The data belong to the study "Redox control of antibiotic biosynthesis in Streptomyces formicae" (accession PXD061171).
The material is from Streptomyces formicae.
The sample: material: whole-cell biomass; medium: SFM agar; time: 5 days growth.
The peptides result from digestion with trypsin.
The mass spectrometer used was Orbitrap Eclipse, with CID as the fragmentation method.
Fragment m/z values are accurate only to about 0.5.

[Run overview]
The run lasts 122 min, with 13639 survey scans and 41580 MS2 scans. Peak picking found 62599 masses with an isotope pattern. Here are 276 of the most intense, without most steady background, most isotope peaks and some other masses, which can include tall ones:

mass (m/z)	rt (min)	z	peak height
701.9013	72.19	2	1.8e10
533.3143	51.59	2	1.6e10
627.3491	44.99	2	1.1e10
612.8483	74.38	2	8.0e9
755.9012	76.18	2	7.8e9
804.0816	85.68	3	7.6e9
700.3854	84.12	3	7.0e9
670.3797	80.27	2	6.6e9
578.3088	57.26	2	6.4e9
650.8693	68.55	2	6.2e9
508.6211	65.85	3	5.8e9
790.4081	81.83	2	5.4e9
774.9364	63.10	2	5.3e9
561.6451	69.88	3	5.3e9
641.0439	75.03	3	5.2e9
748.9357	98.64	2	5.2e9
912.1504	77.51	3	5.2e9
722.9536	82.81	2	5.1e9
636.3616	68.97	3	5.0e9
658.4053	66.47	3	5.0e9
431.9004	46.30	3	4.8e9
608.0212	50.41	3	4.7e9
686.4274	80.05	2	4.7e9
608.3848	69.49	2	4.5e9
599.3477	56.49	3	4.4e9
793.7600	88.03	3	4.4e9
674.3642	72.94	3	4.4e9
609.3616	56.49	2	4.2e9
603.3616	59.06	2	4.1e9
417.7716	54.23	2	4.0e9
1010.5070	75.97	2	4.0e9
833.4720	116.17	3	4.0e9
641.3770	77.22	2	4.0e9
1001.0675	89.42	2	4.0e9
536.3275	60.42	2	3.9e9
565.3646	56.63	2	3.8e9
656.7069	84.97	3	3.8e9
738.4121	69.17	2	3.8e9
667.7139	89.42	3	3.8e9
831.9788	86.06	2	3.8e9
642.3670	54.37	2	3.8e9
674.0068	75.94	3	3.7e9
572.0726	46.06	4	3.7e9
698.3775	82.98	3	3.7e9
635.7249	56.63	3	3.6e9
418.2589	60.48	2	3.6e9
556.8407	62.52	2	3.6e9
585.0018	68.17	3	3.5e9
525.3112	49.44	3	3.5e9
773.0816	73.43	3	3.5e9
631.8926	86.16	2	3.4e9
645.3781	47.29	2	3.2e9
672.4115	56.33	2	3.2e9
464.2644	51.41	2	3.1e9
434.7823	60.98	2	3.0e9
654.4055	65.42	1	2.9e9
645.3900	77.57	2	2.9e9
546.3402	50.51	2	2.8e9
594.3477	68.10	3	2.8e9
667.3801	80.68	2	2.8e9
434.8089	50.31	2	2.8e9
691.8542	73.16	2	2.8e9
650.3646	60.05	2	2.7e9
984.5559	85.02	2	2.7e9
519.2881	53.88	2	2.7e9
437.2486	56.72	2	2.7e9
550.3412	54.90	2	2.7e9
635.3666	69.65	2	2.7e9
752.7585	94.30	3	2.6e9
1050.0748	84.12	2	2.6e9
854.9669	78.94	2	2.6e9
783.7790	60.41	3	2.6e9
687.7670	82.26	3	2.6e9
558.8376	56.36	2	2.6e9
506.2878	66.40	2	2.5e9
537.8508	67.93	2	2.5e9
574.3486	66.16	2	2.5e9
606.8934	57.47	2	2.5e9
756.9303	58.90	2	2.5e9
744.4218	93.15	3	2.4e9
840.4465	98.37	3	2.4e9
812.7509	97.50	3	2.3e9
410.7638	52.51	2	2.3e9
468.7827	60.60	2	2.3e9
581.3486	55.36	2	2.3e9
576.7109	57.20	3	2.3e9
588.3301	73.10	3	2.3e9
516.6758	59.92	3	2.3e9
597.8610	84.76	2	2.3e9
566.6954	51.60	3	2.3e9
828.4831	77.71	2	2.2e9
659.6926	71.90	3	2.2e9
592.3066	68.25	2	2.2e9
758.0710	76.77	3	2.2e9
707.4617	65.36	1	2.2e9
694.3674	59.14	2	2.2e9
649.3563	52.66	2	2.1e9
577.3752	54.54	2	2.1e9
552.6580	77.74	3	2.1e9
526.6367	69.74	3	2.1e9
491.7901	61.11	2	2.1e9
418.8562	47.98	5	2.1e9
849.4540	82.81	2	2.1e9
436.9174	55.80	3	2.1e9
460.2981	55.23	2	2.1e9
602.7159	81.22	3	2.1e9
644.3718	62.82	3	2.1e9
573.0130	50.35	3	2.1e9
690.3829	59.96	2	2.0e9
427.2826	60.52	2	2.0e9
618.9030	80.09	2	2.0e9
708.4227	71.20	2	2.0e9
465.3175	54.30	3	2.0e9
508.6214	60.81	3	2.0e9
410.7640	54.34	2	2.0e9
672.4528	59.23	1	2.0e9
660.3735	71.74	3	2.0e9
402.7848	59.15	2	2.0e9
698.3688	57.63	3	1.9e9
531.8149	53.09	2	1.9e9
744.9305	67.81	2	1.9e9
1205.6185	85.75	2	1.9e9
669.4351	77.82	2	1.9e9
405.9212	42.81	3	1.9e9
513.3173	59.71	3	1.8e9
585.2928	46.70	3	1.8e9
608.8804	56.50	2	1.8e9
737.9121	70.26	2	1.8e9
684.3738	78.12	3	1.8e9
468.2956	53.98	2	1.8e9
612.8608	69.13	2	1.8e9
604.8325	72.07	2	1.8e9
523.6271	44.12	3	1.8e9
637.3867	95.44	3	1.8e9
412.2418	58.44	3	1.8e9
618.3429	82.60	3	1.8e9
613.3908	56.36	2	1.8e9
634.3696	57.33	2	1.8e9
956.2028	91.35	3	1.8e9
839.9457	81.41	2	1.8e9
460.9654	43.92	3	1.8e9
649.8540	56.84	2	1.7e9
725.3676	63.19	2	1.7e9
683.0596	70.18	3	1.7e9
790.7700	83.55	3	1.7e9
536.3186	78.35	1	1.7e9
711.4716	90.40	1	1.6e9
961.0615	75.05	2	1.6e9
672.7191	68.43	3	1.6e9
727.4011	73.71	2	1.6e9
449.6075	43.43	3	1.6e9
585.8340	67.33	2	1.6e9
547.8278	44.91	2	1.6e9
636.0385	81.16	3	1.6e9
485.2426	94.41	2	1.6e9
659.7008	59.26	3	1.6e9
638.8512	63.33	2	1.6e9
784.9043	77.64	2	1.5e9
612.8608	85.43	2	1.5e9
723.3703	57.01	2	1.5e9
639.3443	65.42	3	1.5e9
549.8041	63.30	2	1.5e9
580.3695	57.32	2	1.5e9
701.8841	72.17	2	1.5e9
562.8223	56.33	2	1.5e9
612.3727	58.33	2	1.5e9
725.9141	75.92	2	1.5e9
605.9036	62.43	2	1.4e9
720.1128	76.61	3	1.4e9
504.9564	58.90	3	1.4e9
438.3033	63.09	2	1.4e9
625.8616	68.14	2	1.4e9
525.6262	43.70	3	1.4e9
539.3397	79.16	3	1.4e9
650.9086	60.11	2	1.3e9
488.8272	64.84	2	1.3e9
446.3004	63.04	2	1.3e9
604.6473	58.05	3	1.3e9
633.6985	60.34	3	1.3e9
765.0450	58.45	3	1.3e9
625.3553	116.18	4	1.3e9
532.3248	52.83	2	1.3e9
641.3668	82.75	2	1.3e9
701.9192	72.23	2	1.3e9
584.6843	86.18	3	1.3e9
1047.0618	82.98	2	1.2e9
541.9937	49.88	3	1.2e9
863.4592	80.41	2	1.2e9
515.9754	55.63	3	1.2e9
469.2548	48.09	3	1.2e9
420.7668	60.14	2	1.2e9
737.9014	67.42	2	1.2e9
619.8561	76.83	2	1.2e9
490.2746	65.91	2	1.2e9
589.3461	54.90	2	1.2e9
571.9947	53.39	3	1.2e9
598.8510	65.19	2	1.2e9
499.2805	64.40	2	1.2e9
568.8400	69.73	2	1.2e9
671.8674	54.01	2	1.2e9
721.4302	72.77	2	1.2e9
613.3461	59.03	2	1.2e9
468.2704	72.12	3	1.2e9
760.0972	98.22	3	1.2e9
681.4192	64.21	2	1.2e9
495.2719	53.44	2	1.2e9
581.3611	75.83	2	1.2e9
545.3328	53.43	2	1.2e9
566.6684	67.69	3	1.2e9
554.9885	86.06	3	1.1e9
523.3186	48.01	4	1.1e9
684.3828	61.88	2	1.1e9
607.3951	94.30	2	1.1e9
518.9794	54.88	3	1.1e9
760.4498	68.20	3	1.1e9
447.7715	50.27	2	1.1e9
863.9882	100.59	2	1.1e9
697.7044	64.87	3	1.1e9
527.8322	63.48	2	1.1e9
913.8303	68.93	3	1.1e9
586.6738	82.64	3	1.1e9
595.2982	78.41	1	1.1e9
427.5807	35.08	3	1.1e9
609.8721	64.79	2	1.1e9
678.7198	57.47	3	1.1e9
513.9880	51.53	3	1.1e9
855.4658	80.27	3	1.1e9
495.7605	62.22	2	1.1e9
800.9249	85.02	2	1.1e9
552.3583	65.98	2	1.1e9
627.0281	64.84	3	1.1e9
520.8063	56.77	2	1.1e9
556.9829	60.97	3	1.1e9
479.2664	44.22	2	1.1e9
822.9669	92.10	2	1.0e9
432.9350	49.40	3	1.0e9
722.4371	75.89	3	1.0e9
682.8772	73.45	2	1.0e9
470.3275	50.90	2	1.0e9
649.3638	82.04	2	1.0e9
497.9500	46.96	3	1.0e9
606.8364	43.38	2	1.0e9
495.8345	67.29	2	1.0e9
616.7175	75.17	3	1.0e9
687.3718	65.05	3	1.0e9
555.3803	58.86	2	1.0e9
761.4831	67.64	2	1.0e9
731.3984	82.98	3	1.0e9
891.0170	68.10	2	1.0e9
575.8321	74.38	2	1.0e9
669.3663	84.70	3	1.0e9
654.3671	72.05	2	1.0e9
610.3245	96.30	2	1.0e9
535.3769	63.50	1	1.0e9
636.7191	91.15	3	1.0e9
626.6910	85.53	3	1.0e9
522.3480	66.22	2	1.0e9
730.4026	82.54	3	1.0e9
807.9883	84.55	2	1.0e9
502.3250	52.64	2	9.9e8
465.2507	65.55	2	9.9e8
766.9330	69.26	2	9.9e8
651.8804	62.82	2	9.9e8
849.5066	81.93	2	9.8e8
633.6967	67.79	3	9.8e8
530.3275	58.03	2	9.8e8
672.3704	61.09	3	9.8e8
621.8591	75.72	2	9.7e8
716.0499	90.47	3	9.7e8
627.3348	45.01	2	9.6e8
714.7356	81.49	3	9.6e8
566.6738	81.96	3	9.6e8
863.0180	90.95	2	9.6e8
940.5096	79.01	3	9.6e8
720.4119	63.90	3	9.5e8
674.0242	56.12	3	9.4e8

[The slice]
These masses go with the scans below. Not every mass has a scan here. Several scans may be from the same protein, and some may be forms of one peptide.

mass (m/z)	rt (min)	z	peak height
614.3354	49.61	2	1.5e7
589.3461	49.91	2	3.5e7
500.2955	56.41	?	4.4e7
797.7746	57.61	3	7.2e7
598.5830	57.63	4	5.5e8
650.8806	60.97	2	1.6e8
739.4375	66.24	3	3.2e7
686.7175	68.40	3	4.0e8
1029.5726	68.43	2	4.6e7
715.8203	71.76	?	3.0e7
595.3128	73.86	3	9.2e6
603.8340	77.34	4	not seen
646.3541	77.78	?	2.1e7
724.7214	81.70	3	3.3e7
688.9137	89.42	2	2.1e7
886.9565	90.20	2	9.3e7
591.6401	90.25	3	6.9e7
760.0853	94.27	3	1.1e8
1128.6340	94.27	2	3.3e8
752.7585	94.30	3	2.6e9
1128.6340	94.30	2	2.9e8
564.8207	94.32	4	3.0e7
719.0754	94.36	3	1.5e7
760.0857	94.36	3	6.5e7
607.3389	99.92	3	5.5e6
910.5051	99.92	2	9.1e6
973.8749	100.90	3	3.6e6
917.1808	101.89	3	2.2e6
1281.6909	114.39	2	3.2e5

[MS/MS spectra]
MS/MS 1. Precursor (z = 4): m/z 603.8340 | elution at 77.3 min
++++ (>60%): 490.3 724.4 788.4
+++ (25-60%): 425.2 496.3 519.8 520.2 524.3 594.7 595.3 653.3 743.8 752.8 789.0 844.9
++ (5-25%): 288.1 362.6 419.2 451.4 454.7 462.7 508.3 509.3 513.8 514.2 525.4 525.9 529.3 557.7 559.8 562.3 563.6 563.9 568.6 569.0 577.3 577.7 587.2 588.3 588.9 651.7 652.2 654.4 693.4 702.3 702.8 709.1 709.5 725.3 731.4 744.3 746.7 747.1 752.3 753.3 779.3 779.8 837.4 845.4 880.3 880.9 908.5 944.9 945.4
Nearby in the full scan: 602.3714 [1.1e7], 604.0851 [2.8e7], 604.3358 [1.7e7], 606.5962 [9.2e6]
Call: [TMTpro]-TNRPEESALTTALAEVHIR
Reliability: almost certain, 99%
Also possible: none
Protein: Malonyl CoA-acyl carrier protein transacylase (KY5_7336, A0A291QLK1)
Fragment ions:
m/z 288.1: y2
m/z 425.2: y3
m/z 524.3: y4
m/z 653.3: y5
m/z 724.4: y6
m/z 362.6: y6^2
m/z 837.4: y7
m/z 419.2: y7^2
m/z 908.5: y8
m/z 454.7: y8^2
m/z 520.2: b2
m/z 559.8: b7^2
m/z 595.3: b8^2
m/z 702.3: b10^2
m/z 752.8: b11^2
m/z 788.4: b12^2
m/z 844.9: b13^2
m/z 880.9: b14^2
m/z 945.4: b15^2
m/z 693.4: b10-H2O^2
m/z 743.8: b11-H2O^2
m/z 779.3: b12-H2O^2
m/z 525.4: y4 13C
m/z 654.4: y5 13C
m/z 725.3: y6 13C

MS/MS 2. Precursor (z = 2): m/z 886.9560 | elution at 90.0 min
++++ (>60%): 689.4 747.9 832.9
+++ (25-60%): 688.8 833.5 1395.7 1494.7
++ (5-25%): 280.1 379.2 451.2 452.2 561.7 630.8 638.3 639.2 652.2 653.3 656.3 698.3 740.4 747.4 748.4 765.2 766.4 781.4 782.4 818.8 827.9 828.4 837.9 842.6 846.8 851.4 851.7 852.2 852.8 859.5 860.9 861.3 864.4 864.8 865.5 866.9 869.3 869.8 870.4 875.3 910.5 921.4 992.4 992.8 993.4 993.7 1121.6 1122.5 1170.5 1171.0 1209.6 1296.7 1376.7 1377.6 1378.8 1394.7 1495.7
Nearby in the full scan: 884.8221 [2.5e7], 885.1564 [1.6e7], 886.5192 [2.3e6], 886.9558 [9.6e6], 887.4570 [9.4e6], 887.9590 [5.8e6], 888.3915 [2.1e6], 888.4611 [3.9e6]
Call: [TMTpro]-FAELVGAESSVVC[Carbamidomethyl]T
Reliability: highly likely, 90%
Also possible: none
Protein: Probable subtilase-type protease inhibitor (sti, A0A291Q0S2)
Fragment ions:
m/z 280.1: y2
m/z 379.2: y3
m/z 781.4: y7
m/z 852.2: y8
m/z 452.2: b1
m/z 765.2: b4
m/z 864.4: b5
m/z 921.4: b6
m/z 992.4: b7
m/z 1394.7: b11
m/z 747.4: b4-H2O
m/z 1376.7: b11-H2O
m/z 1121.6: y11 or b8

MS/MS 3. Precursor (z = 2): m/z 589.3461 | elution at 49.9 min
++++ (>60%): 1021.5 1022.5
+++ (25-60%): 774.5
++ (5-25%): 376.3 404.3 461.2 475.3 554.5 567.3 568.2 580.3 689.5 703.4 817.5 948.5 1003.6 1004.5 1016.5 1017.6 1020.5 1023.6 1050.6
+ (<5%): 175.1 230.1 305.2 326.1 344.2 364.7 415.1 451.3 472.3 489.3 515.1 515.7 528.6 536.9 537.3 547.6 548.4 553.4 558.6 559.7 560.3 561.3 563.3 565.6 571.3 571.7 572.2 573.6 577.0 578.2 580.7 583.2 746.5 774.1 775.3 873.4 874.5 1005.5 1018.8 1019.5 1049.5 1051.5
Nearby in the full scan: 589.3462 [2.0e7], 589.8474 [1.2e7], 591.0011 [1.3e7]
Call: [TMTpro]-VAITGAGER
Reliability: almost certain, 99%
Also possible: none
Protein: 3-hydroxyisobutyryl-CoA hydrolase (KY5_7616, A0A291QMC7)
Fragment ions:
m/z 175.1: y1
m/z 489.3: y5
m/z 703.4: y7
m/z 774.5: y8
m/z 404.3: b1
m/z 475.3: b2
m/z 689.5: b4
m/z 746.5: b5
m/z 817.5: b6
m/z 874.5: b7
m/z 1003.6: b8
m/z 344.2: y3-NH3
m/z 415.1: y4-NH3
m/z 472.3: y5-NH3
m/z 376.3: a1
m/z 560.3: a3
m/z 580.3: precursor-H2O^2
m/z 775.3: y8 13C
m/z 1004.5: b8 13C

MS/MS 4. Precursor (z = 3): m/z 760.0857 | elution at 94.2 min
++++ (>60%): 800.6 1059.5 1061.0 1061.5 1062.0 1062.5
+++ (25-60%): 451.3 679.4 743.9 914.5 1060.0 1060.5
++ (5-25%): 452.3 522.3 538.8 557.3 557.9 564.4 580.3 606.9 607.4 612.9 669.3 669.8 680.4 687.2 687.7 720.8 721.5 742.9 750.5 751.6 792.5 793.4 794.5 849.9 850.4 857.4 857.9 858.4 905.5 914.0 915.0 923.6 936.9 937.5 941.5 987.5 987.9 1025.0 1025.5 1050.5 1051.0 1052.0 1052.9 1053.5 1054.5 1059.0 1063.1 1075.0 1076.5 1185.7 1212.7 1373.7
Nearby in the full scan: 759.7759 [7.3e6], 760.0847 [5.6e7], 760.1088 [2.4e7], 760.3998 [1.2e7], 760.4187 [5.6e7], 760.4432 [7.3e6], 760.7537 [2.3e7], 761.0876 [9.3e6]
Call: [TMTpro]-TGTVELPAEIFDVEK[TMTpro] + a sodium ion in place of a proton (+21.982 Da) (site open)
Reliability: highly likely, 90%
Also possible: none
Protein: Large ribosomal subunit protein uL4 (rplD, A0A291QEB1)
Fragment ions:
m/z 451.3: y1
m/z 580.3: y2
m/z 679.4: y3
m/z 794.5: y4
m/z 941.5: y5
m/z 1373.7: y9
m/z 687.2: y9^2
m/z 743.9: y10^2
m/z 857.9: y12^2
m/z 936.9: y14^2
m/z 564.4: b3
m/z 792.5: b5
m/z 905.5: b6
m/z 612.9: b9^2
m/z 669.3: b10^2
m/z 742.9: b11^2
m/z 800.6: b12^2
m/z 849.9: b13^2
m/z 914.5: b14^2
m/z 923.6: y5-H2O
m/z 452.3: y1 13C
m/z 680.4: y3 13C
m/z 793.4: b5 13C

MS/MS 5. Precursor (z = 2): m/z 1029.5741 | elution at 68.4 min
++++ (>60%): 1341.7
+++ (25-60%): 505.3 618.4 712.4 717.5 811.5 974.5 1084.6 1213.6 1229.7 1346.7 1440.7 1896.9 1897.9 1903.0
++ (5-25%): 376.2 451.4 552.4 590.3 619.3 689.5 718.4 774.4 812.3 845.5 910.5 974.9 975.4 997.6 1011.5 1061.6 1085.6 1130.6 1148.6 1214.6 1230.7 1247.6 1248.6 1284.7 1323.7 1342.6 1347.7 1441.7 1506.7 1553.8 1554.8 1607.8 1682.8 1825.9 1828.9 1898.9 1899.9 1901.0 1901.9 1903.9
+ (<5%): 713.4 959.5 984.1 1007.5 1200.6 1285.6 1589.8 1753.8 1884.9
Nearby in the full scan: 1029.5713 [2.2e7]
Call: [TMTpro]-AELVGAESSVVC[Carbamidomethyl]TK[TMTpro]
Reliability: almost certain, 99%
Also possible: none
Protein: Probable subtilase-type protease inhibitor (sti, A0A291Q0S2)
Fragment ions:
m/z 451.4: y1
m/z 552.4: y2
m/z 712.4: y3
m/z 811.5: y4
m/z 910.5: y5
m/z 997.6: y6
m/z 1084.6: y7
m/z 1213.6: y8
m/z 1284.7: y9
m/z 1341.7: y10
m/z 1440.7: y11
m/z 1553.8: y12
m/z 1682.8: y13
m/z 376.2: b1
m/z 505.3: b2
m/z 618.4: b3
m/z 717.5: b4
m/z 774.4: b5
m/z 845.5: b6
m/z 974.5: b7
m/z 1061.6: b8
m/z 1148.6: b9
m/z 1247.6: b10
m/z 1346.7: b11
m/z 1506.7: b12
m/z 1607.8: b13
m/z 1323.7: y10-H2O
m/z 1130.6: b9-H2O
m/z 1229.7: b10-H2O
m/z 1589.8: b13-H2O
m/z 590.3: a3
m/z 689.5: a4
m/z 619.3: b3 13C
m/z 713.4: y3 13C
m/z 718.4: b4 13C
m/z 812.3: y4 13C
m/z 1085.6: y7 13C
m/z 1214.6: y8 13C
m/z 1248.6: b10 13C
m/z 1285.6: y9 13C
m/z 1342.6: y10 13C
m/z 1347.7: b11 13C
m/z 1441.7: y11 13C
m/z 1554.8: y12 13C

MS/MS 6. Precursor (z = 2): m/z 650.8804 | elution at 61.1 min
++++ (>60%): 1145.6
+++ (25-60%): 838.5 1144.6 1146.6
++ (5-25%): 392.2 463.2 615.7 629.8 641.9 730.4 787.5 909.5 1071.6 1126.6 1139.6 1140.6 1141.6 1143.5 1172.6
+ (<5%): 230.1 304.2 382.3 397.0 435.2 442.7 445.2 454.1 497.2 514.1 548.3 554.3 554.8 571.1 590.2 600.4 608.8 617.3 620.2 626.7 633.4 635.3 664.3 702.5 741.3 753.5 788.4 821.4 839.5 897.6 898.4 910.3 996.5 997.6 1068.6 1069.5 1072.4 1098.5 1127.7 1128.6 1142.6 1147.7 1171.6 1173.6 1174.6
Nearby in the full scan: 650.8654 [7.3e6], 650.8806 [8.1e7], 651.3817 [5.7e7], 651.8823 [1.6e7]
Call: [TMTpro]-SAPGLGPLER
Reliability: almost certain, 99%
Also possible: none
Protein: 3-hydroxyisobutyryl-CoA hydrolase (KY5_7616, A0A291QMC7)
Fragment ions:
m/z 838.5: y8
m/z 909.5: y9
m/z 392.2: b1
m/z 463.2: b2
m/z 617.3: b4
m/z 730.4: b5
m/z 787.5: b6
m/z 997.6: b8
m/z 1126.6: b9
m/z 497.2: y4-NH3
m/z 554.3: y5-NH3
m/z 445.2: b2-H2O
m/z 435.2: a2
m/z 641.9: precursor-H2O^2
m/z 788.4: b6 13C
m/z 839.5: y8 13C
m/z 1127.7: b9 13C

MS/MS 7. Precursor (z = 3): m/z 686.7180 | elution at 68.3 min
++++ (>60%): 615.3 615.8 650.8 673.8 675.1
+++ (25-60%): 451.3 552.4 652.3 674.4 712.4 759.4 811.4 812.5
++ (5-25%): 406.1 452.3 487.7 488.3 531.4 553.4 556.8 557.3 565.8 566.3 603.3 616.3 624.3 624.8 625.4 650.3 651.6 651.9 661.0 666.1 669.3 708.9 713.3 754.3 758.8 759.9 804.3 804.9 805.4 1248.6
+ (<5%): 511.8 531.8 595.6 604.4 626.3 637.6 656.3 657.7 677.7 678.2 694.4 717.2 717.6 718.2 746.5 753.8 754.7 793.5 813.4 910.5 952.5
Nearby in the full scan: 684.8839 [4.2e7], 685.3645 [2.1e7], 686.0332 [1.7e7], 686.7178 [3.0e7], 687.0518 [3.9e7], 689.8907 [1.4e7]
Same neutral mass as scan 5, in a different charge state and at about the same time. Recurring here: scan 5's y1, y2, y3, y4 and y5.
Call: [TMTpro]-AELVGAESSVVC[Carbamidomethyl]TK[TMTpro]
Reliability: highly likely, 90%
Also possible: none
Protein: Probable subtilase-type protease inhibitor (sti, A0A291Q0S2)
Fragment ions:
m/z 451.3: y1
m/z 552.4: y2
m/z 712.4: y3
m/z 811.4: y4
m/z 406.1: y4^2
m/z 910.5: y5
m/z 487.7: b7^2
m/z 531.4: b8^2
m/z 624.8: b10^2
m/z 673.8: b11^2
m/z 754.3: b12^2
m/z 804.9: b13^2
m/z 694.4: y3-H2O
m/z 793.5: y4-H2O
m/z 565.8: b9-H2O^2
m/z 615.3: b10-H2O^2
m/z 452.3: y1 13C
m/z 553.4: y2 13C
m/z 713.3: y3 13C
m/z 812.5: y4 13C

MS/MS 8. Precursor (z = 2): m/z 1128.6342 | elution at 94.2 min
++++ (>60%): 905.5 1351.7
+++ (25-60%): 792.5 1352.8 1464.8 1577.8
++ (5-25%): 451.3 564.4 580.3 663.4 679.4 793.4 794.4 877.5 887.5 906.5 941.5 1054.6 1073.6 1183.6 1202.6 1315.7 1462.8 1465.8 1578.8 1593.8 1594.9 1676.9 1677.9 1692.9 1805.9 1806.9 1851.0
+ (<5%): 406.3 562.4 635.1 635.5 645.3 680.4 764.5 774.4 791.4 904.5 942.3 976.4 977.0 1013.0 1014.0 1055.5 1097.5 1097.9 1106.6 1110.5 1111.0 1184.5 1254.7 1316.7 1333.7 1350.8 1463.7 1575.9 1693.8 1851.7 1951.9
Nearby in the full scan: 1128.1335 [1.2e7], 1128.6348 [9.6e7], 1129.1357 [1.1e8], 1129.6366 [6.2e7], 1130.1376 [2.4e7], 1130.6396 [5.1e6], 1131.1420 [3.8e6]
Relative to scan 4, the neutral mass is about 21.98 Da lighter. Recurring here: that scan's b3, b5, b6, y1, y2, y3, y4 and y5. Shifted by that mass: that scan's y9 to 1351.7.
Call: [TMTpro]-TGTVELPAEIFDVEK[TMTpro]
Reliability: almost certain, 99%
Also possible: none
Protein: Large ribosomal subunit protein uL4 (rplD, A0A291QEB1)
Fragment ions:
m/z 451.3: y1
m/z 580.3: y2
m/z 679.4: y3
m/z 794.4: y4
m/z 941.5: y5
m/z 1054.6: y6
m/z 1183.6: y7
m/z 1254.7: y8
m/z 1351.7: y9
m/z 1464.8: y10
m/z 1593.8: y11
m/z 1692.9: y12
m/z 1851.0: y14
m/z 406.3: b1
m/z 564.4: b3
m/z 663.4: b4
m/z 792.5: b5
m/z 905.5: b6
m/z 1073.6: b8
m/z 1202.6: b9
m/z 1315.7: b10
m/z 1462.8: b11
m/z 1577.8: b12
m/z 1676.9: b13
m/z 1805.9: b14
m/z 562.4: y2-H2O
m/z 1333.7: y9-H2O
m/z 1575.9: y11-H2O
m/z 645.3: b4-H2O
m/z 774.4: b5-H2O
m/z 887.5: b6-H2O
m/z 764.5: a5
m/z 877.5: a6
m/z 680.4: y3 13C
m/z 793.4: b5 13C
m/z 906.5: b6 13C
m/z 942.3: y5 13C
m/z 1316.7: b10 13C
m/z 1352.8: y9 13C
m/z 1463.7: b11 13C
m/z 1465.8: y10 13C
m/z 1578.8: b12 13C
m/z 1594.9: y11 13C
m/z 1677.9: b13 13C
m/z 1693.8: y12 13C
m/z 1806.9: b14 13C

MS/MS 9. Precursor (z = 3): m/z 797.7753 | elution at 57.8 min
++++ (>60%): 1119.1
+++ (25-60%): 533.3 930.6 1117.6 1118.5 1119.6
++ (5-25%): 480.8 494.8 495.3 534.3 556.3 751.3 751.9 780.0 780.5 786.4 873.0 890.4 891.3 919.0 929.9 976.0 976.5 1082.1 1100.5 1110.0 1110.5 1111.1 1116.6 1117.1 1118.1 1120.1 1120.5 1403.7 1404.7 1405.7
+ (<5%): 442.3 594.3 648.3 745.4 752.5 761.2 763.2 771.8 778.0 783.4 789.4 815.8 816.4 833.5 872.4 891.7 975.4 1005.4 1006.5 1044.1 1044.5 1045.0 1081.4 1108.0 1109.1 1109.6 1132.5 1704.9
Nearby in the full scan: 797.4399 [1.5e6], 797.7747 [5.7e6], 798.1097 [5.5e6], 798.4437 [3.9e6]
Call: [TMTpro]-HNK[TMTpro]PTSLDEIDTGSLR
Reliability: almost certain, 99%
Also possible: none
Protein: Transcriptional regulator, TetR family (KY5_3367c, A0A291QA88)
Fragment ions:
m/z 533.3: y5
m/z 648.3: y6
m/z 890.4: y8
m/z 1005.4: y9
m/z 1118.5: y10
m/z 1403.7: y13
m/z 919.0: y14^2
m/z 976.0: y15^2
m/z 442.3: b1
m/z 556.3: b2
m/z 751.9: b8^2
m/z 929.9: b11^2
m/z 494.8: b3^2 or y9-NH3^2
m/z 534.3: y5 13C
m/z 891.3: y8 13C
m/z 1006.5: y9 13C

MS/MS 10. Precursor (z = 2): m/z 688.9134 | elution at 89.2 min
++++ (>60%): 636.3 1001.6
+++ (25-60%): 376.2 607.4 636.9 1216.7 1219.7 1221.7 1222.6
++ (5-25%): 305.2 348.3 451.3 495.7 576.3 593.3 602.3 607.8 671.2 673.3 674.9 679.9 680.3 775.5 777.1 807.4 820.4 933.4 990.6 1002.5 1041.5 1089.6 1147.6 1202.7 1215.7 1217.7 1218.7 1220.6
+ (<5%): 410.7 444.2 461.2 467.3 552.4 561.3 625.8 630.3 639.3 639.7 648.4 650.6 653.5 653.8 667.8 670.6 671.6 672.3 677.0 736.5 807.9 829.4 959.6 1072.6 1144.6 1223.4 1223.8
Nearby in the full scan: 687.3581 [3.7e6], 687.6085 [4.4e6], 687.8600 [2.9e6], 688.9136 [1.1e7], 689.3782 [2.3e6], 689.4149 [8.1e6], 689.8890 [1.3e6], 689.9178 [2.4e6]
Call: [TMTpro]-APEAFLGVLR
Reliability: almost certain, 99%
Also possible: none
Protein: Oxidoreductase YncB (KY5_4932c, A0A291QDR1)
Fragment ions:
m/z 444.2: y4
m/z 775.5: y7
m/z 1001.6: y9
m/z 376.2: b1
m/z 602.3: b3
m/z 673.3: b4
m/z 820.4: b5
m/z 933.4: b6
m/z 990.6: b7
m/z 1089.6: b8
m/z 1202.7: b9
m/z 348.3: a1
m/z 679.9: precursor-H2O^2
m/z 1002.5: y9 13C

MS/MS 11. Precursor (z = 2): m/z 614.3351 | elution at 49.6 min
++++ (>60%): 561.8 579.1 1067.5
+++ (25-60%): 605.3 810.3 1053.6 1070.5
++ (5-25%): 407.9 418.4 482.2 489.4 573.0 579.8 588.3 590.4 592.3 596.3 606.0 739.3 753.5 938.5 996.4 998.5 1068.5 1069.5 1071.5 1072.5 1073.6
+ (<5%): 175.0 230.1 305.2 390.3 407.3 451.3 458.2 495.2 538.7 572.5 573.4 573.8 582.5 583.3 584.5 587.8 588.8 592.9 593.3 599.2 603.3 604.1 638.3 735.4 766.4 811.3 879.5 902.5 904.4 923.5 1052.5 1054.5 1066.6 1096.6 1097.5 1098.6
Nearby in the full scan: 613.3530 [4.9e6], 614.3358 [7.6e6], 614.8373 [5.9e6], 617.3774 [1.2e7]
Call: [TMTpro]-LATYGQDR
Reliability: highly likely, 90%
Also possible: [TMTpro]-IATYGQDR - less likely, 5%
Protein: Malonyl CoA-acyl carrier protein transacylase (KY5_7336, A0A291QLK1)
Fragment ions under the best match:
m/z 175.0: y1
m/z 638.3: y5
m/z 739.3: y6
m/z 810.3: y7
m/z 418.4: b1
m/z 489.4: b2
m/z 590.4: b3
m/z 753.5: b4
m/z 938.5: b6
m/z 1053.6: b7
m/z 458.2: y4-NH3
m/z 572.5: b3-H2O
m/z 735.4: b4-H2O
m/z 390.3: a1
m/z 605.3: precursor-H2O^2
m/z 811.3: y7 13C
m/z 1054.5: b7 13C

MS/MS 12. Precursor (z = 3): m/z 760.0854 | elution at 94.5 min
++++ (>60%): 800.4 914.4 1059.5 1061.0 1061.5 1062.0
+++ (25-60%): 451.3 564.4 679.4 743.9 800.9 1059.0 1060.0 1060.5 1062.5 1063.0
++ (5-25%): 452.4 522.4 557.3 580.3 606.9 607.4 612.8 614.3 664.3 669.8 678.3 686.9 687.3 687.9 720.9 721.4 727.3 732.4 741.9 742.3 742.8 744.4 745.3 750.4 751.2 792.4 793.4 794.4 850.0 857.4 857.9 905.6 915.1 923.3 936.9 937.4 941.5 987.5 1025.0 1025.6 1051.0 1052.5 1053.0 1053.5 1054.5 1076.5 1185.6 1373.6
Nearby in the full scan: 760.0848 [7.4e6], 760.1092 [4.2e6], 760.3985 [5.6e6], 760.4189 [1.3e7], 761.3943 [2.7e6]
The same precursor as scan 4 and at about the same time. The peaks in common include that scan's y2, y3, y5, y9, y9^2, y10^2, y12^2 and y14^2.
Call: [TMTpro]-TGTVELPAEIFDVEK[TMTpro] with a sodium ion in place of a proton (+21.982 Da); the site is not settled
Reliability: highly likely, 90%
Also possible: none
Protein: Large ribosomal subunit protein uL4 (rplD, A0A291QEB1)
Fragment ions:
m/z 451.3: y1
m/z 580.3: y2
m/z 679.4: y3
m/z 941.5: y5
m/z 1373.6: y9
m/z 687.3: y9^2
m/z 743.9: y10^2
m/z 857.9: y12^2
m/z 936.9: y14^2
m/z 564.4: b3
m/z 792.4: b5
m/z 905.6: b6
m/z 612.8: b9^2
m/z 669.8: b10^2
m/z 742.8: b11^2
m/z 800.4: b12^2
m/z 850.0: b13^2
m/z 914.4: b14^2
m/z 678.3: y9-H2O^2
m/z 452.4: y1 13C

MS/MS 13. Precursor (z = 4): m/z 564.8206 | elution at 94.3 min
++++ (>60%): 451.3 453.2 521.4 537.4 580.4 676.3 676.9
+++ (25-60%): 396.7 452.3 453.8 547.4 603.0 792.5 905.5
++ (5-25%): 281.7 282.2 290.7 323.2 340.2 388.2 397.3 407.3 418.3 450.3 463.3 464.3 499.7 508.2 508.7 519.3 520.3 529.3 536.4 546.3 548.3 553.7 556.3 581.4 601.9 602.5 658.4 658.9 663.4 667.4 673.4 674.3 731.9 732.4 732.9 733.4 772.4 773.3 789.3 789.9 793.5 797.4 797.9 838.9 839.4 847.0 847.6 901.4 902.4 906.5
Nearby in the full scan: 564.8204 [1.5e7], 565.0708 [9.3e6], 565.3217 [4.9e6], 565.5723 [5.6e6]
Same neutral mass as scan 8, at another charge and at about the same time. Recurring here: that scan's b4, b5, b6, y1 and y2.
Call: [TMTpro]-TGTVELPAEIFDVEK[TMTpro]
Reliability: almost certain, 99%
Also possible: none
Protein: Large ribosomal subunit protein uL4 (rplD, A0A291QEB1)
Fragment ions:
m/z 451.3: y1
m/z 580.4: y2
m/z 290.7: y2^2
m/z 340.2: y3^2
m/z 676.3: y9^2
m/z 732.9: y10^2
m/z 797.9: y11^2
m/z 847.0: y12^2
m/z 463.3: b2
m/z 663.4: b4
m/z 792.5: b5
m/z 905.5: b6
m/z 537.4: b8^2
m/z 601.9: b9^2
m/z 658.4: b10^2
m/z 731.9: b11^2
m/z 789.3: b12^2
m/z 839.4: b13^2
m/z 546.3: b3-H2O
m/z 536.4: a3
m/z 452.3: y1 13C
m/z 581.4: y2 13C
m/z 793.5: b5 13C
m/z 906.5: b6 13C

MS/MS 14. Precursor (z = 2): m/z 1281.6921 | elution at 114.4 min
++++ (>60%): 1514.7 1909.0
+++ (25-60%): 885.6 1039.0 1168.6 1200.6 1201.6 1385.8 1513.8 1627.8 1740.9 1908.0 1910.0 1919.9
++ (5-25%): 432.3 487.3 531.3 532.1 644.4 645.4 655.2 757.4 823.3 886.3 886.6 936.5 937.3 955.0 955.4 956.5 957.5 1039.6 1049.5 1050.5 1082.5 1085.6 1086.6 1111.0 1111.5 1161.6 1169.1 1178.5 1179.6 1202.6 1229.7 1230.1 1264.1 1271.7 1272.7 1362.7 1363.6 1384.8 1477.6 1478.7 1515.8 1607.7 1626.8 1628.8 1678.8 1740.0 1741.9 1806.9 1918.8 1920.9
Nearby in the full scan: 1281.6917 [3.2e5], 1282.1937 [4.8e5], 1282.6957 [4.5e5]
Call: not identified

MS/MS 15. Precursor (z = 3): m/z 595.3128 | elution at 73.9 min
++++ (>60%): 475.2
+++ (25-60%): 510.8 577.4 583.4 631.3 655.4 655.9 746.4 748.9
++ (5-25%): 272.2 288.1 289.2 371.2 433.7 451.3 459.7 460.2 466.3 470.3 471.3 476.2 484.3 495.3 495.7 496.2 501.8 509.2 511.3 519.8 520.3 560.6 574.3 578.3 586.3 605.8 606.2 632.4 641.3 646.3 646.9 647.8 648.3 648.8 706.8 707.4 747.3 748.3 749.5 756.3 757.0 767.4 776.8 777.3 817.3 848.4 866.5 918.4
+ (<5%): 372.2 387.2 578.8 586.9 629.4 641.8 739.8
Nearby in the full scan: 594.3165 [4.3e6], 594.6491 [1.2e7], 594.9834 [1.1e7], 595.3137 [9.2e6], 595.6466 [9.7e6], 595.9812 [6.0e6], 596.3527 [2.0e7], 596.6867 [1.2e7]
Call: EWRPVVVTADGVWGGR
Reliability: almost certain, 99%
Also possible: none
Protein: Probable subtilase-type protease inhibitor (sti, A0A291Q0S2)
Fragment ions:
m/z 289.2: y3
m/z 475.2: y4
m/z 574.3: y5
m/z 631.3: y6
m/z 746.4: y7
m/z 817.3: y8
m/z 918.4: y9
m/z 459.7: y9^2
m/z 509.2: y10^2
m/z 767.4: b6
m/z 866.5: b7
m/z 433.7: b7^2
m/z 484.3: b8^2
m/z 519.8: b9^2
m/z 577.4: b10^2
m/z 605.8: b11^2
m/z 655.4: b12^2
m/z 748.9: b13^2
m/z 272.2: y3-NH3
m/z 848.4: b7-H2O
m/z 510.8: b9-H2O^2
m/z 288.1: a2
m/z 476.2: y4 13C
m/z 632.4: y6 13C
m/z 747.3: y7 13C

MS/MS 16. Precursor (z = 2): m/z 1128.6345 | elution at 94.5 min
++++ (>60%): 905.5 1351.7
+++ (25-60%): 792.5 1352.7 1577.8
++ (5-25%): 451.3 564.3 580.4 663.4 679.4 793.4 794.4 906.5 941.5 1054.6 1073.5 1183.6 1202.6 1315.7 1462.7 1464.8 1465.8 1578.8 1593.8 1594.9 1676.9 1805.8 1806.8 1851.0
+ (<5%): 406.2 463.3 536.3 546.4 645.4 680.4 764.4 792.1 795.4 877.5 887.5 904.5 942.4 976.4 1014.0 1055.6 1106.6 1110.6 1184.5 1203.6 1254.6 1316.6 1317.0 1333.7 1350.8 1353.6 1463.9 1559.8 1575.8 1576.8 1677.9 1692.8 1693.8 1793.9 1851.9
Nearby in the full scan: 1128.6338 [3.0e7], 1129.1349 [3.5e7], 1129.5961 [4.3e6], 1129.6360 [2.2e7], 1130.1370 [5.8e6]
The same precursor as scan 8 and at about the same time. The peaks in common include that scan's y6, y7, y8, y9, y10, y11, y12 and y14.
Call: [TMTpro]-TGTVELPAEIFDVEK[TMTpro]
Reliability: almost certain, 99%
Also possible: none
Protein: Large ribosomal subunit protein uL4 (rplD, A0A291QEB1)
Fragment ions:
m/z 451.3: y1
m/z 580.4: y2
m/z 679.4: y3
m/z 794.4: y4
m/z 941.5: y5
m/z 1054.6: y6
m/z 1183.6: y7
m/z 1254.6: y8
m/z 1351.7: y9
m/z 1464.8: y10
m/z 1593.8: y11
m/z 1692.8: y12
m/z 1851.0: y14
m/z 406.2: b1
m/z 463.3: b2
m/z 564.3: b3
m/z 663.4: b4
m/z 792.5: b5
m/z 905.5: b6
m/z 1073.5: b8
m/z 1202.6: b9
m/z 1315.7: b10
m/z 1462.7: b11
m/z 1577.8: b12
m/z 1676.9: b13
m/z 1805.8: b14
m/z 1333.7: y9-H2O
m/z 1575.8: y11-H2O
m/z 645.4: b4-H2O
m/z 887.5: b6-H2O
m/z 1559.8: b12-H2O
m/z 536.3: a3
m/z 764.4: a5
m/z 877.5: a6
m/z 680.4: y3 13C
m/z 793.4: b5 13C
m/z 795.4: y4 13C
m/z 906.5: b6 13C
m/z 942.4: y5 13C
m/z 1203.6: b9 13C
m/z 1316.6: b10 13C
m/z 1352.7: y9 13C
m/z 1463.9: b11 13C
m/z 1465.8: y10 13C
m/z 1578.8: b12 13C
m/z 1594.9: y11 13C
m/z 1677.9: b13 13C
m/z 1693.8: y12 13C
m/z 1806.8: b14 13C
m/z 1851.9: y14 13C

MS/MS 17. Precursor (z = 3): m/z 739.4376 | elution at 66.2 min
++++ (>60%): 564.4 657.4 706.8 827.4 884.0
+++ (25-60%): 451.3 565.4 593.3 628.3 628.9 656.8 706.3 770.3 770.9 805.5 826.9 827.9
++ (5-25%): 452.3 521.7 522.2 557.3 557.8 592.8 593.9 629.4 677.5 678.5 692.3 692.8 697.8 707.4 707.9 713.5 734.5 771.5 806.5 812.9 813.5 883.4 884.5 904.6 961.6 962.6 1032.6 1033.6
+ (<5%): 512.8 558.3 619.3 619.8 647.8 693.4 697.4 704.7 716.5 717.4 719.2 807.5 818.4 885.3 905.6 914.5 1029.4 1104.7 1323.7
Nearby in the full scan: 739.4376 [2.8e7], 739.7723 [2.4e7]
Call: [TMTpro]-SNIGHTQAAAGVAGIIK[TMTpro]
Reliability: about even, 60%
Also possible: [TMTpro]-SNLGHTQAAAGVAGIIK[TMTpro] - about even, 40%
Protein: Malonyl CoA-acyl carrier protein transacylase (KY5_7336, A0A291QLK1)
Fragment ions under the best match:
m/z 451.3: y1
m/z 564.4: y2
m/z 677.5: y3
m/z 734.5: y4
m/z 805.5: y5
m/z 904.6: y6
m/z 961.6: y7
m/z 1032.6: y8
m/z 813.5: b5
m/z 914.5: b6
m/z 557.3: b8^2
m/z 593.3: b9^2
m/z 628.3: b10^2
m/z 656.8: b11^2
m/z 706.8: b12^2
m/z 770.3: b14^2
m/z 827.4: b15^2
m/z 884.0: b16^2
m/z 716.5: y4-H2O
m/z 647.8: b11-H2O^2
m/z 697.4: b12-H2O^2
m/z 452.3: y1 13C
m/z 565.4: y2 13C
m/z 678.5: y3 13C
m/z 806.5: y5 13C
m/z 905.6: y6 13C
m/z 962.6: y7 13C
m/z 1033.6: y8 13C

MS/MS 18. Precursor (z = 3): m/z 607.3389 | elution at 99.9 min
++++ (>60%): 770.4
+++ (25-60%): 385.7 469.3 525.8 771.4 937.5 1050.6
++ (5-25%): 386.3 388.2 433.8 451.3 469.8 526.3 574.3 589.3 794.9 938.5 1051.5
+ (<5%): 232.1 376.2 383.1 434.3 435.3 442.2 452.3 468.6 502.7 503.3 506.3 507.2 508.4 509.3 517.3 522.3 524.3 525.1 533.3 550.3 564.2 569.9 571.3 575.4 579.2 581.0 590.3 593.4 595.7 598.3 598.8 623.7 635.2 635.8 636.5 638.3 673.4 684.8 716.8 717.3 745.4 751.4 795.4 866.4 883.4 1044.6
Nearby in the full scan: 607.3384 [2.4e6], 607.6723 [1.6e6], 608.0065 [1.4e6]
Call: [TMTpro]-FWLDALPVGEGVGR
Reliability: almost certain, 99%
Also possible: none
Protein: Malonyl CoA-acyl carrier protein transacylase (KY5_7336, A0A291QLK1)
Fragment ions:
m/z 232.1: y2
m/z 388.2: y4
m/z 517.3: y5
m/z 574.3: y6
m/z 673.4: y7
m/z 770.4: y8
m/z 385.7: y8^2
m/z 883.4: y9
m/z 442.2: y9^2
m/z 638.3: b2
m/z 751.4: b3
m/z 866.4: b4
m/z 937.5: b5
m/z 1050.6: b6
m/z 525.8: b6^2
m/z 794.9: b12^2
m/z 575.4: y6 13C
m/z 771.4: y8 13C
m/z 938.5: b5 13C
m/z 1051.5: b6 13C

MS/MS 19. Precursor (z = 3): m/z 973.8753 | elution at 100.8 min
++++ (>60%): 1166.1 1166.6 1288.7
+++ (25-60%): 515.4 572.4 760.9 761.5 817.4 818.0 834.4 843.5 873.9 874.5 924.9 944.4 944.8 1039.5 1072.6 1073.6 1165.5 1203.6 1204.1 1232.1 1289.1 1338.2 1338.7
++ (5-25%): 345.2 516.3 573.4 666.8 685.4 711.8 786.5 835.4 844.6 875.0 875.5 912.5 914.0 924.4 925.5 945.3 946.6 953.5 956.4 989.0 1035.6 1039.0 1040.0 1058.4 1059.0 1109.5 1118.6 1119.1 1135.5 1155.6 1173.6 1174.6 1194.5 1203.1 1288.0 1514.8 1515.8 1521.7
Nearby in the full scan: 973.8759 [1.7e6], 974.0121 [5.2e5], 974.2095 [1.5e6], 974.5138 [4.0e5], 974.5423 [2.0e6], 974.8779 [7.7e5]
Call: [TMTpro]-SVVDEPGFGTGAVLITGATGTLGGLVAR
Reliability: highly likely, 90%
Also possible: none
Protein: Malonyl CoA-acyl carrier protein transacylase (KY5_7336, A0A291QLK1)
Fragment ions:
m/z 345.2: y3
m/z 515.4: y5
m/z 572.4: y6
m/z 685.4: y7
m/z 786.5: y8
m/z 843.5: y9
m/z 1072.6: y12
m/z 1173.6: y13
m/z 834.4: b5
m/z 1135.5: b8
m/z 760.9: b13^2
m/z 873.9: b15^2
m/z 924.9: b16^2
m/z 953.5: b17^2
m/z 989.0: b18^2
m/z 1039.5: b19^2
m/z 1203.6: b23^2
m/z 1232.1: b24^2
m/z 1288.7: b25^2
m/z 1338.2: b26^2
m/z 1155.6: y13-H2O
m/z 817.4: b14^2 or b5-NH3
m/z 944.4: y10 or b17-H2O^2
m/z 1118.6: b21^2 or b8-NH3
m/z 1174.6: b9-H2O or b22^2
m/z 516.3: y5 13C
m/z 573.4: y6 13C
m/z 835.4: b5 13C
m/z 844.6: y9 13C
m/z 1073.6: y12 13C

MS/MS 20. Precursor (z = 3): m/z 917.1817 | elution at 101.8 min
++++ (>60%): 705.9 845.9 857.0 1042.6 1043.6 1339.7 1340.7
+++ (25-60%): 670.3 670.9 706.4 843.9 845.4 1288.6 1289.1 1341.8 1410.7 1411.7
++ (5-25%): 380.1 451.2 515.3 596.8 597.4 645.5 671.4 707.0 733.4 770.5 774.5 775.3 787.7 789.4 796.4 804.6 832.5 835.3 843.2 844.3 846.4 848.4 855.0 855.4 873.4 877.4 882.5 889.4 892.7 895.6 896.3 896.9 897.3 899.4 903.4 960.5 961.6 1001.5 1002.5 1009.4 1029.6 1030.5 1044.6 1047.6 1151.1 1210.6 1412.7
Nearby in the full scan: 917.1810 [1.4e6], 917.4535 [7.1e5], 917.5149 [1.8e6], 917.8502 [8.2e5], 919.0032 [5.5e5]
Call: [TMTpro]-QVLESVSYEAPSIPIVSTLTGVR
Reliability: highly likely, 90%
Also possible: none
Protein: Malonyl CoA-acyl carrier protein transacylase (KY5_7336, A0A291QLK1)
Fragment ions:
m/z 733.4: y7
m/z 832.5: y8
m/z 1042.6: y10
m/z 1339.7: y13
m/z 670.3: y13^2
m/z 705.9: y14^2
m/z 770.5: y15^2
m/z 895.6: y17^2
m/z 645.5: b3
m/z 774.5: b4
m/z 960.5: b6
m/z 1047.6: b7
m/z 1210.6: b8
m/z 855.0: b13^2
m/z 1288.6: b22^2
m/z 843.2: y16-H2O^2
m/z 515.3: b2-NH3
m/z 1029.6: b7-H2O
m/z 1030.5: b7-NH3
m/z 845.4: b13-H2O^2
m/z 1410.7: b10 or y14
m/z 961.6: b6 13C

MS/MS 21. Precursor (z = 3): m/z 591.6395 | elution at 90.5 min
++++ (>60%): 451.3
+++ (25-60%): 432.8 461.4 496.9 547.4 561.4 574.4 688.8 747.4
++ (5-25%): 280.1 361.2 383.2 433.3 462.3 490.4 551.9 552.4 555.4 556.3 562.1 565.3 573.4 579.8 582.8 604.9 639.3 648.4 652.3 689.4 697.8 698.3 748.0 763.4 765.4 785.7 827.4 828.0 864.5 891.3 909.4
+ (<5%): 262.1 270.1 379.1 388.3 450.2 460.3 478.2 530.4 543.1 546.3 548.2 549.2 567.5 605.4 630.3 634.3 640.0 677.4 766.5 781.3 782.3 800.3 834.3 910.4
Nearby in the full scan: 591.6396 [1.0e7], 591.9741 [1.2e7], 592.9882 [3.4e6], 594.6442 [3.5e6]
The same neutral mass as scan 2, at another charge. Shared peaks include scan 2's b4, b5, y2, y3 and y7.
Call: [TMTpro]-FAELVGAESSVVC[Carbamidomethyl]T
Reliability: almost certain, 99%
Also possible: none
Protein: Probable subtilase-type protease inhibitor (sti, A0A291Q0S2)
Fragment ions:
m/z 280.1: y2
m/z 379.1: y3
m/z 478.2: y4
m/z 565.3: y5
m/z 781.3: y7
m/z 909.4: y9
m/z 765.4: b4
m/z 864.5: b5
m/z 461.4: b6^2
m/z 496.9: b7^2
m/z 561.4: b8^2
m/z 604.9: b9^2
m/z 648.4: b10^2
m/z 697.8: b11^2
m/z 827.4: b13^2
m/z 361.2: y3-H2O
m/z 460.3: y4-H2O
m/z 834.3: y8-H2O
m/z 639.3: b10-H2O^2
m/z 688.8: b11-H2O^2
m/z 552.4: b8-H2O^2 or y11-H2O^2
m/z 652.3: y6 or b3
m/z 747.4: b12^2 or b4-H2O
m/z 766.5: b4 13C
m/z 782.3: y7 13C
m/z 910.4: y9 13C

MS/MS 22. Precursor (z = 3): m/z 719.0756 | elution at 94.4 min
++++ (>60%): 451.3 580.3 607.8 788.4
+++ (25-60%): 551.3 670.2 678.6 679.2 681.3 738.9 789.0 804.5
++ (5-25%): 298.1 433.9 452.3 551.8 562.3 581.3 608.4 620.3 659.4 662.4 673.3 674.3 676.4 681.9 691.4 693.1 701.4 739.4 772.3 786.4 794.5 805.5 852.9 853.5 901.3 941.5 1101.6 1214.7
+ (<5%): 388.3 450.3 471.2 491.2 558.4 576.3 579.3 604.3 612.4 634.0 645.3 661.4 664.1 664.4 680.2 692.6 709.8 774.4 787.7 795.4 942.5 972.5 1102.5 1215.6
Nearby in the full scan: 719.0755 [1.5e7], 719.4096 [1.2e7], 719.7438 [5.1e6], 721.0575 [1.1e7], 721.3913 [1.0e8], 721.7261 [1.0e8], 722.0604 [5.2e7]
Compared with scan 13, this peptide measures about 101.05 Da lighter. Recurring here: scan 13's y1, y2 and y9^2. Shifted by that mass, divided by the ion's charge: scan 13's b4 to 562.3 (b3 here), b5 to 691.4 (b4 here), b6 to 804.5 (b5 here), b9^2 to 551.3 (b8^2 here), b10^2 to 607.8 (b9^2 here).
Call: [TMTpro]-GTVELPAEIFDVEK[TMTpro]
Reliability: almost certain, 99%
Also possible: none
Protein: Large ribosomal subunit protein uL4 (rplD, A0A291QEB1)
Fragment ions:
m/z 451.3: y1
m/z 580.3: y2
m/z 794.5: y4
m/z 941.5: y5
m/z 471.2: y5^2
m/z 676.4: y9^2
m/z 562.3: b3
m/z 691.4: b4
m/z 804.5: b5
m/z 972.5: b7
m/z 1101.6: b8
m/z 551.3: b8^2
m/z 1214.7: b9
m/z 607.8: b9^2
m/z 681.3: b10^2
m/z 738.9: b11^2
m/z 788.4: b12^2
m/z 853.5: b13^2
m/z 661.4: y3-H2O
m/z 662.4: y3-NH3
m/z 673.3: b4-H2O
m/z 786.4: b5-H2O
m/z 452.3: y1 13C
m/z 581.3: y2 13C
m/z 674.3: b4-H2O 13C
m/z 795.4: y4 13C
m/z 805.5: b5 13C
m/z 942.5: y5 13C
m/z 1102.5: b8 13C
m/z 1215.6: b9 13C

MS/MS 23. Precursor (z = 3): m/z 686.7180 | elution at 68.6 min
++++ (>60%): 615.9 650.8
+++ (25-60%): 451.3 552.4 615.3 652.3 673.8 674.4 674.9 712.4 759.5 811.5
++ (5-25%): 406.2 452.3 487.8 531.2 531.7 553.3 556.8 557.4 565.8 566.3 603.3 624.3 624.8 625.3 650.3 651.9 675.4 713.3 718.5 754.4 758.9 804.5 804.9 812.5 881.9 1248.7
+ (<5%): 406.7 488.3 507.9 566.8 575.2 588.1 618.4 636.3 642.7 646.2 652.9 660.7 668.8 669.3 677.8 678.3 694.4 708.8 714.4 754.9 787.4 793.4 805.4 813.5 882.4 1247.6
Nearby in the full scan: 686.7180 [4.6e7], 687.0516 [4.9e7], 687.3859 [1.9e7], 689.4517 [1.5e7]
Same precursor as scan 7 and at about the same time. The peaks in common include that scan's b7^2, b13^2, y1, y2, y3, y4 and y4^2.
Call: [TMTpro]-AELVGAESSVVC[Carbamidomethyl]TK[TMTpro]
Reliability: highly likely, 90%
Also possible: none
Protein: Probable subtilase-type protease inhibitor (sti, A0A291Q0S2)
Fragment ions:
m/z 451.3: y1
m/z 552.4: y2
m/z 712.4: y3
m/z 811.5: y4
m/z 406.2: y4^2
m/z 618.4: b3
m/z 487.8: b7^2
m/z 1247.6: b10
m/z 624.3: b10^2
m/z 674.4: b11^2
m/z 804.5: b13^2
m/z 694.4: y3-H2O
m/z 793.4: y4-H2O
m/z 565.8: b9-H2O^2
m/z 615.3: b10-H2O^2
m/z 452.3: y1 13C
m/z 553.3: y2 13C
m/z 713.3: y3 13C
m/z 812.5: y4 13C

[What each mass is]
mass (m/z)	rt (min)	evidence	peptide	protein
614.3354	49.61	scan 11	[TMTpro]-LATYGQDR	Malonyl CoA-acyl carrier protein transacylase (A0A291QLK1)
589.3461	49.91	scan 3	[TMTpro]-VAITGAGER	3-hydroxyisobutyryl-CoA hydrolase (A0A291QMC7)
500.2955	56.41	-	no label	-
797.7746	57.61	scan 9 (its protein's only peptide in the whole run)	[TMTpro]-HNK[TMTpro]PTSLDEIDTGSLR	Transcriptional regulator, TetR family (A0A291QA88) (rests on one peptide)
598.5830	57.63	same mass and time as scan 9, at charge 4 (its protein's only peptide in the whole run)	[TMTpro]-HNK[TMTpro]PTSLDEIDTGSLR	Transcriptional regulator, TetR family (A0A291QA88) (rests on one peptide)
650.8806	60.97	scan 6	[TMTpro]-SAPGLGPLER	3-hydroxyisobutyryl-CoA hydrolase (A0A291QMC7)
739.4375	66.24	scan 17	[TMTpro]-SNIGHTQAAAGVAGIIK[TMTpro] (I or L uncertain)	Malonyl CoA-acyl carrier protein transacylase (A0A291QLK1)
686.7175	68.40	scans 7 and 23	[TMTpro]-AELVGAESSVVC[Carbamidomethyl]TK[TMTpro]	sti
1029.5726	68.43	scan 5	[TMTpro]-AELVGAESSVVC[Carbamidomethyl]TK[TMTpro]	sti
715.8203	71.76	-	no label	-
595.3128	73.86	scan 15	EWRPVVVTADGVWGGR	sti
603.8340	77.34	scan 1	[TMTpro]-TNRPEESALTTALAEVHIR	Malonyl CoA-acyl carrier protein transacylase (A0A291QLK1)
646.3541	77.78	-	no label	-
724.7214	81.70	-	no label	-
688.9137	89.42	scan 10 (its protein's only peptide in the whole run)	[TMTpro]-APEAFLGVLR	Oxidoreductase YncB (A0A291QDR1) (rests on one peptide)
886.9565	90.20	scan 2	[TMTpro]-FAELVGAESSVVC[Carbamidomethyl]T	sti
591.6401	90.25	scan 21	[TMTpro]-FAELVGAESSVVC[Carbamidomethyl]T	sti
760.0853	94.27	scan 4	[TMTpro]-TGTVELPAEIFDVEK[TMTpro] with a sodium ion in place of a proton (+21.982 Da); the site is not settled	rplD
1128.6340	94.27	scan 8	[TMTpro]-TGTVELPAEIFDVEK[TMTpro]	rplD
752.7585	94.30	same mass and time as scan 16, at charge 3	[TMTpro]-TGTVELPAEIFDVEK[TMTpro]	rplD
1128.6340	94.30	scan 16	[TMTpro]-TGTVELPAEIFDVEK[TMTpro]	rplD
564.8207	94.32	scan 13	[TMTpro]-TGTVELPAEIFDVEK[TMTpro]	rplD
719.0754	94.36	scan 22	[TMTpro]-GTVELPAEIFDVEK[TMTpro]	rplD
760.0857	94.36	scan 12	[TMTpro]-TGTVELPAEIFDVEK[TMTpro], carrying a sodium ion in place of a proton (+21.982 Da) at an undetermined site	rplD
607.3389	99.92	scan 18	[TMTpro]-FWLDALPVGEGVGR	Malonyl CoA-acyl carrier protein transacylase (A0A291QLK1)
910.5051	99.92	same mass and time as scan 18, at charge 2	[TMTpro]-FWLDALPVGEGVGR	Malonyl CoA-acyl carrier protein transacylase (A0A291QLK1)
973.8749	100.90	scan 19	[TMTpro]-SVVDEPGFGTGAVLITGATGTLGGLVAR	Malonyl CoA-acyl carrier protein transacylase (A0A291QLK1)
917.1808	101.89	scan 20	[TMTpro]-QVLESVSYEAPSIPIVSTLTGVR	Malonyl CoA-acyl carrier protein transacylase (A0A291QLK1)
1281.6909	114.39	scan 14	no label	-

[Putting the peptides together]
- Scans 1, 11, 17, 18, 19 and 20: 6 peptides of Malonyl CoA-acyl carrier protein transacylase (KY5_7336, A0A291QLK1). These scans cover residues 357-364, 377-393, 897-910, 4058-4076, 4568-4595 and 5684-5706 of its 8220 residues.
- Scans 2, 5, 7, 15, 21 and 23: 3 peptides of Probable subtilase-type protease inhibitor (sti, A0A291Q0S2). These scans cover residues 90-120 of its 146 residues.
- Scans 3 and 6: 2 peptides of 3-hydroxyisobutyryl-CoA hydrolase (KY5_7616, A0A291QMC7). These scans cover residues 57-65 and 279-288 of its 360 residues.
- Scans 4, 8, 12, 13, 16 and 22: 2 peptides of Large ribosomal subunit protein uL4 (rplD, A0A291QEB1). These scans cover residues 14-28 of its 217 residues.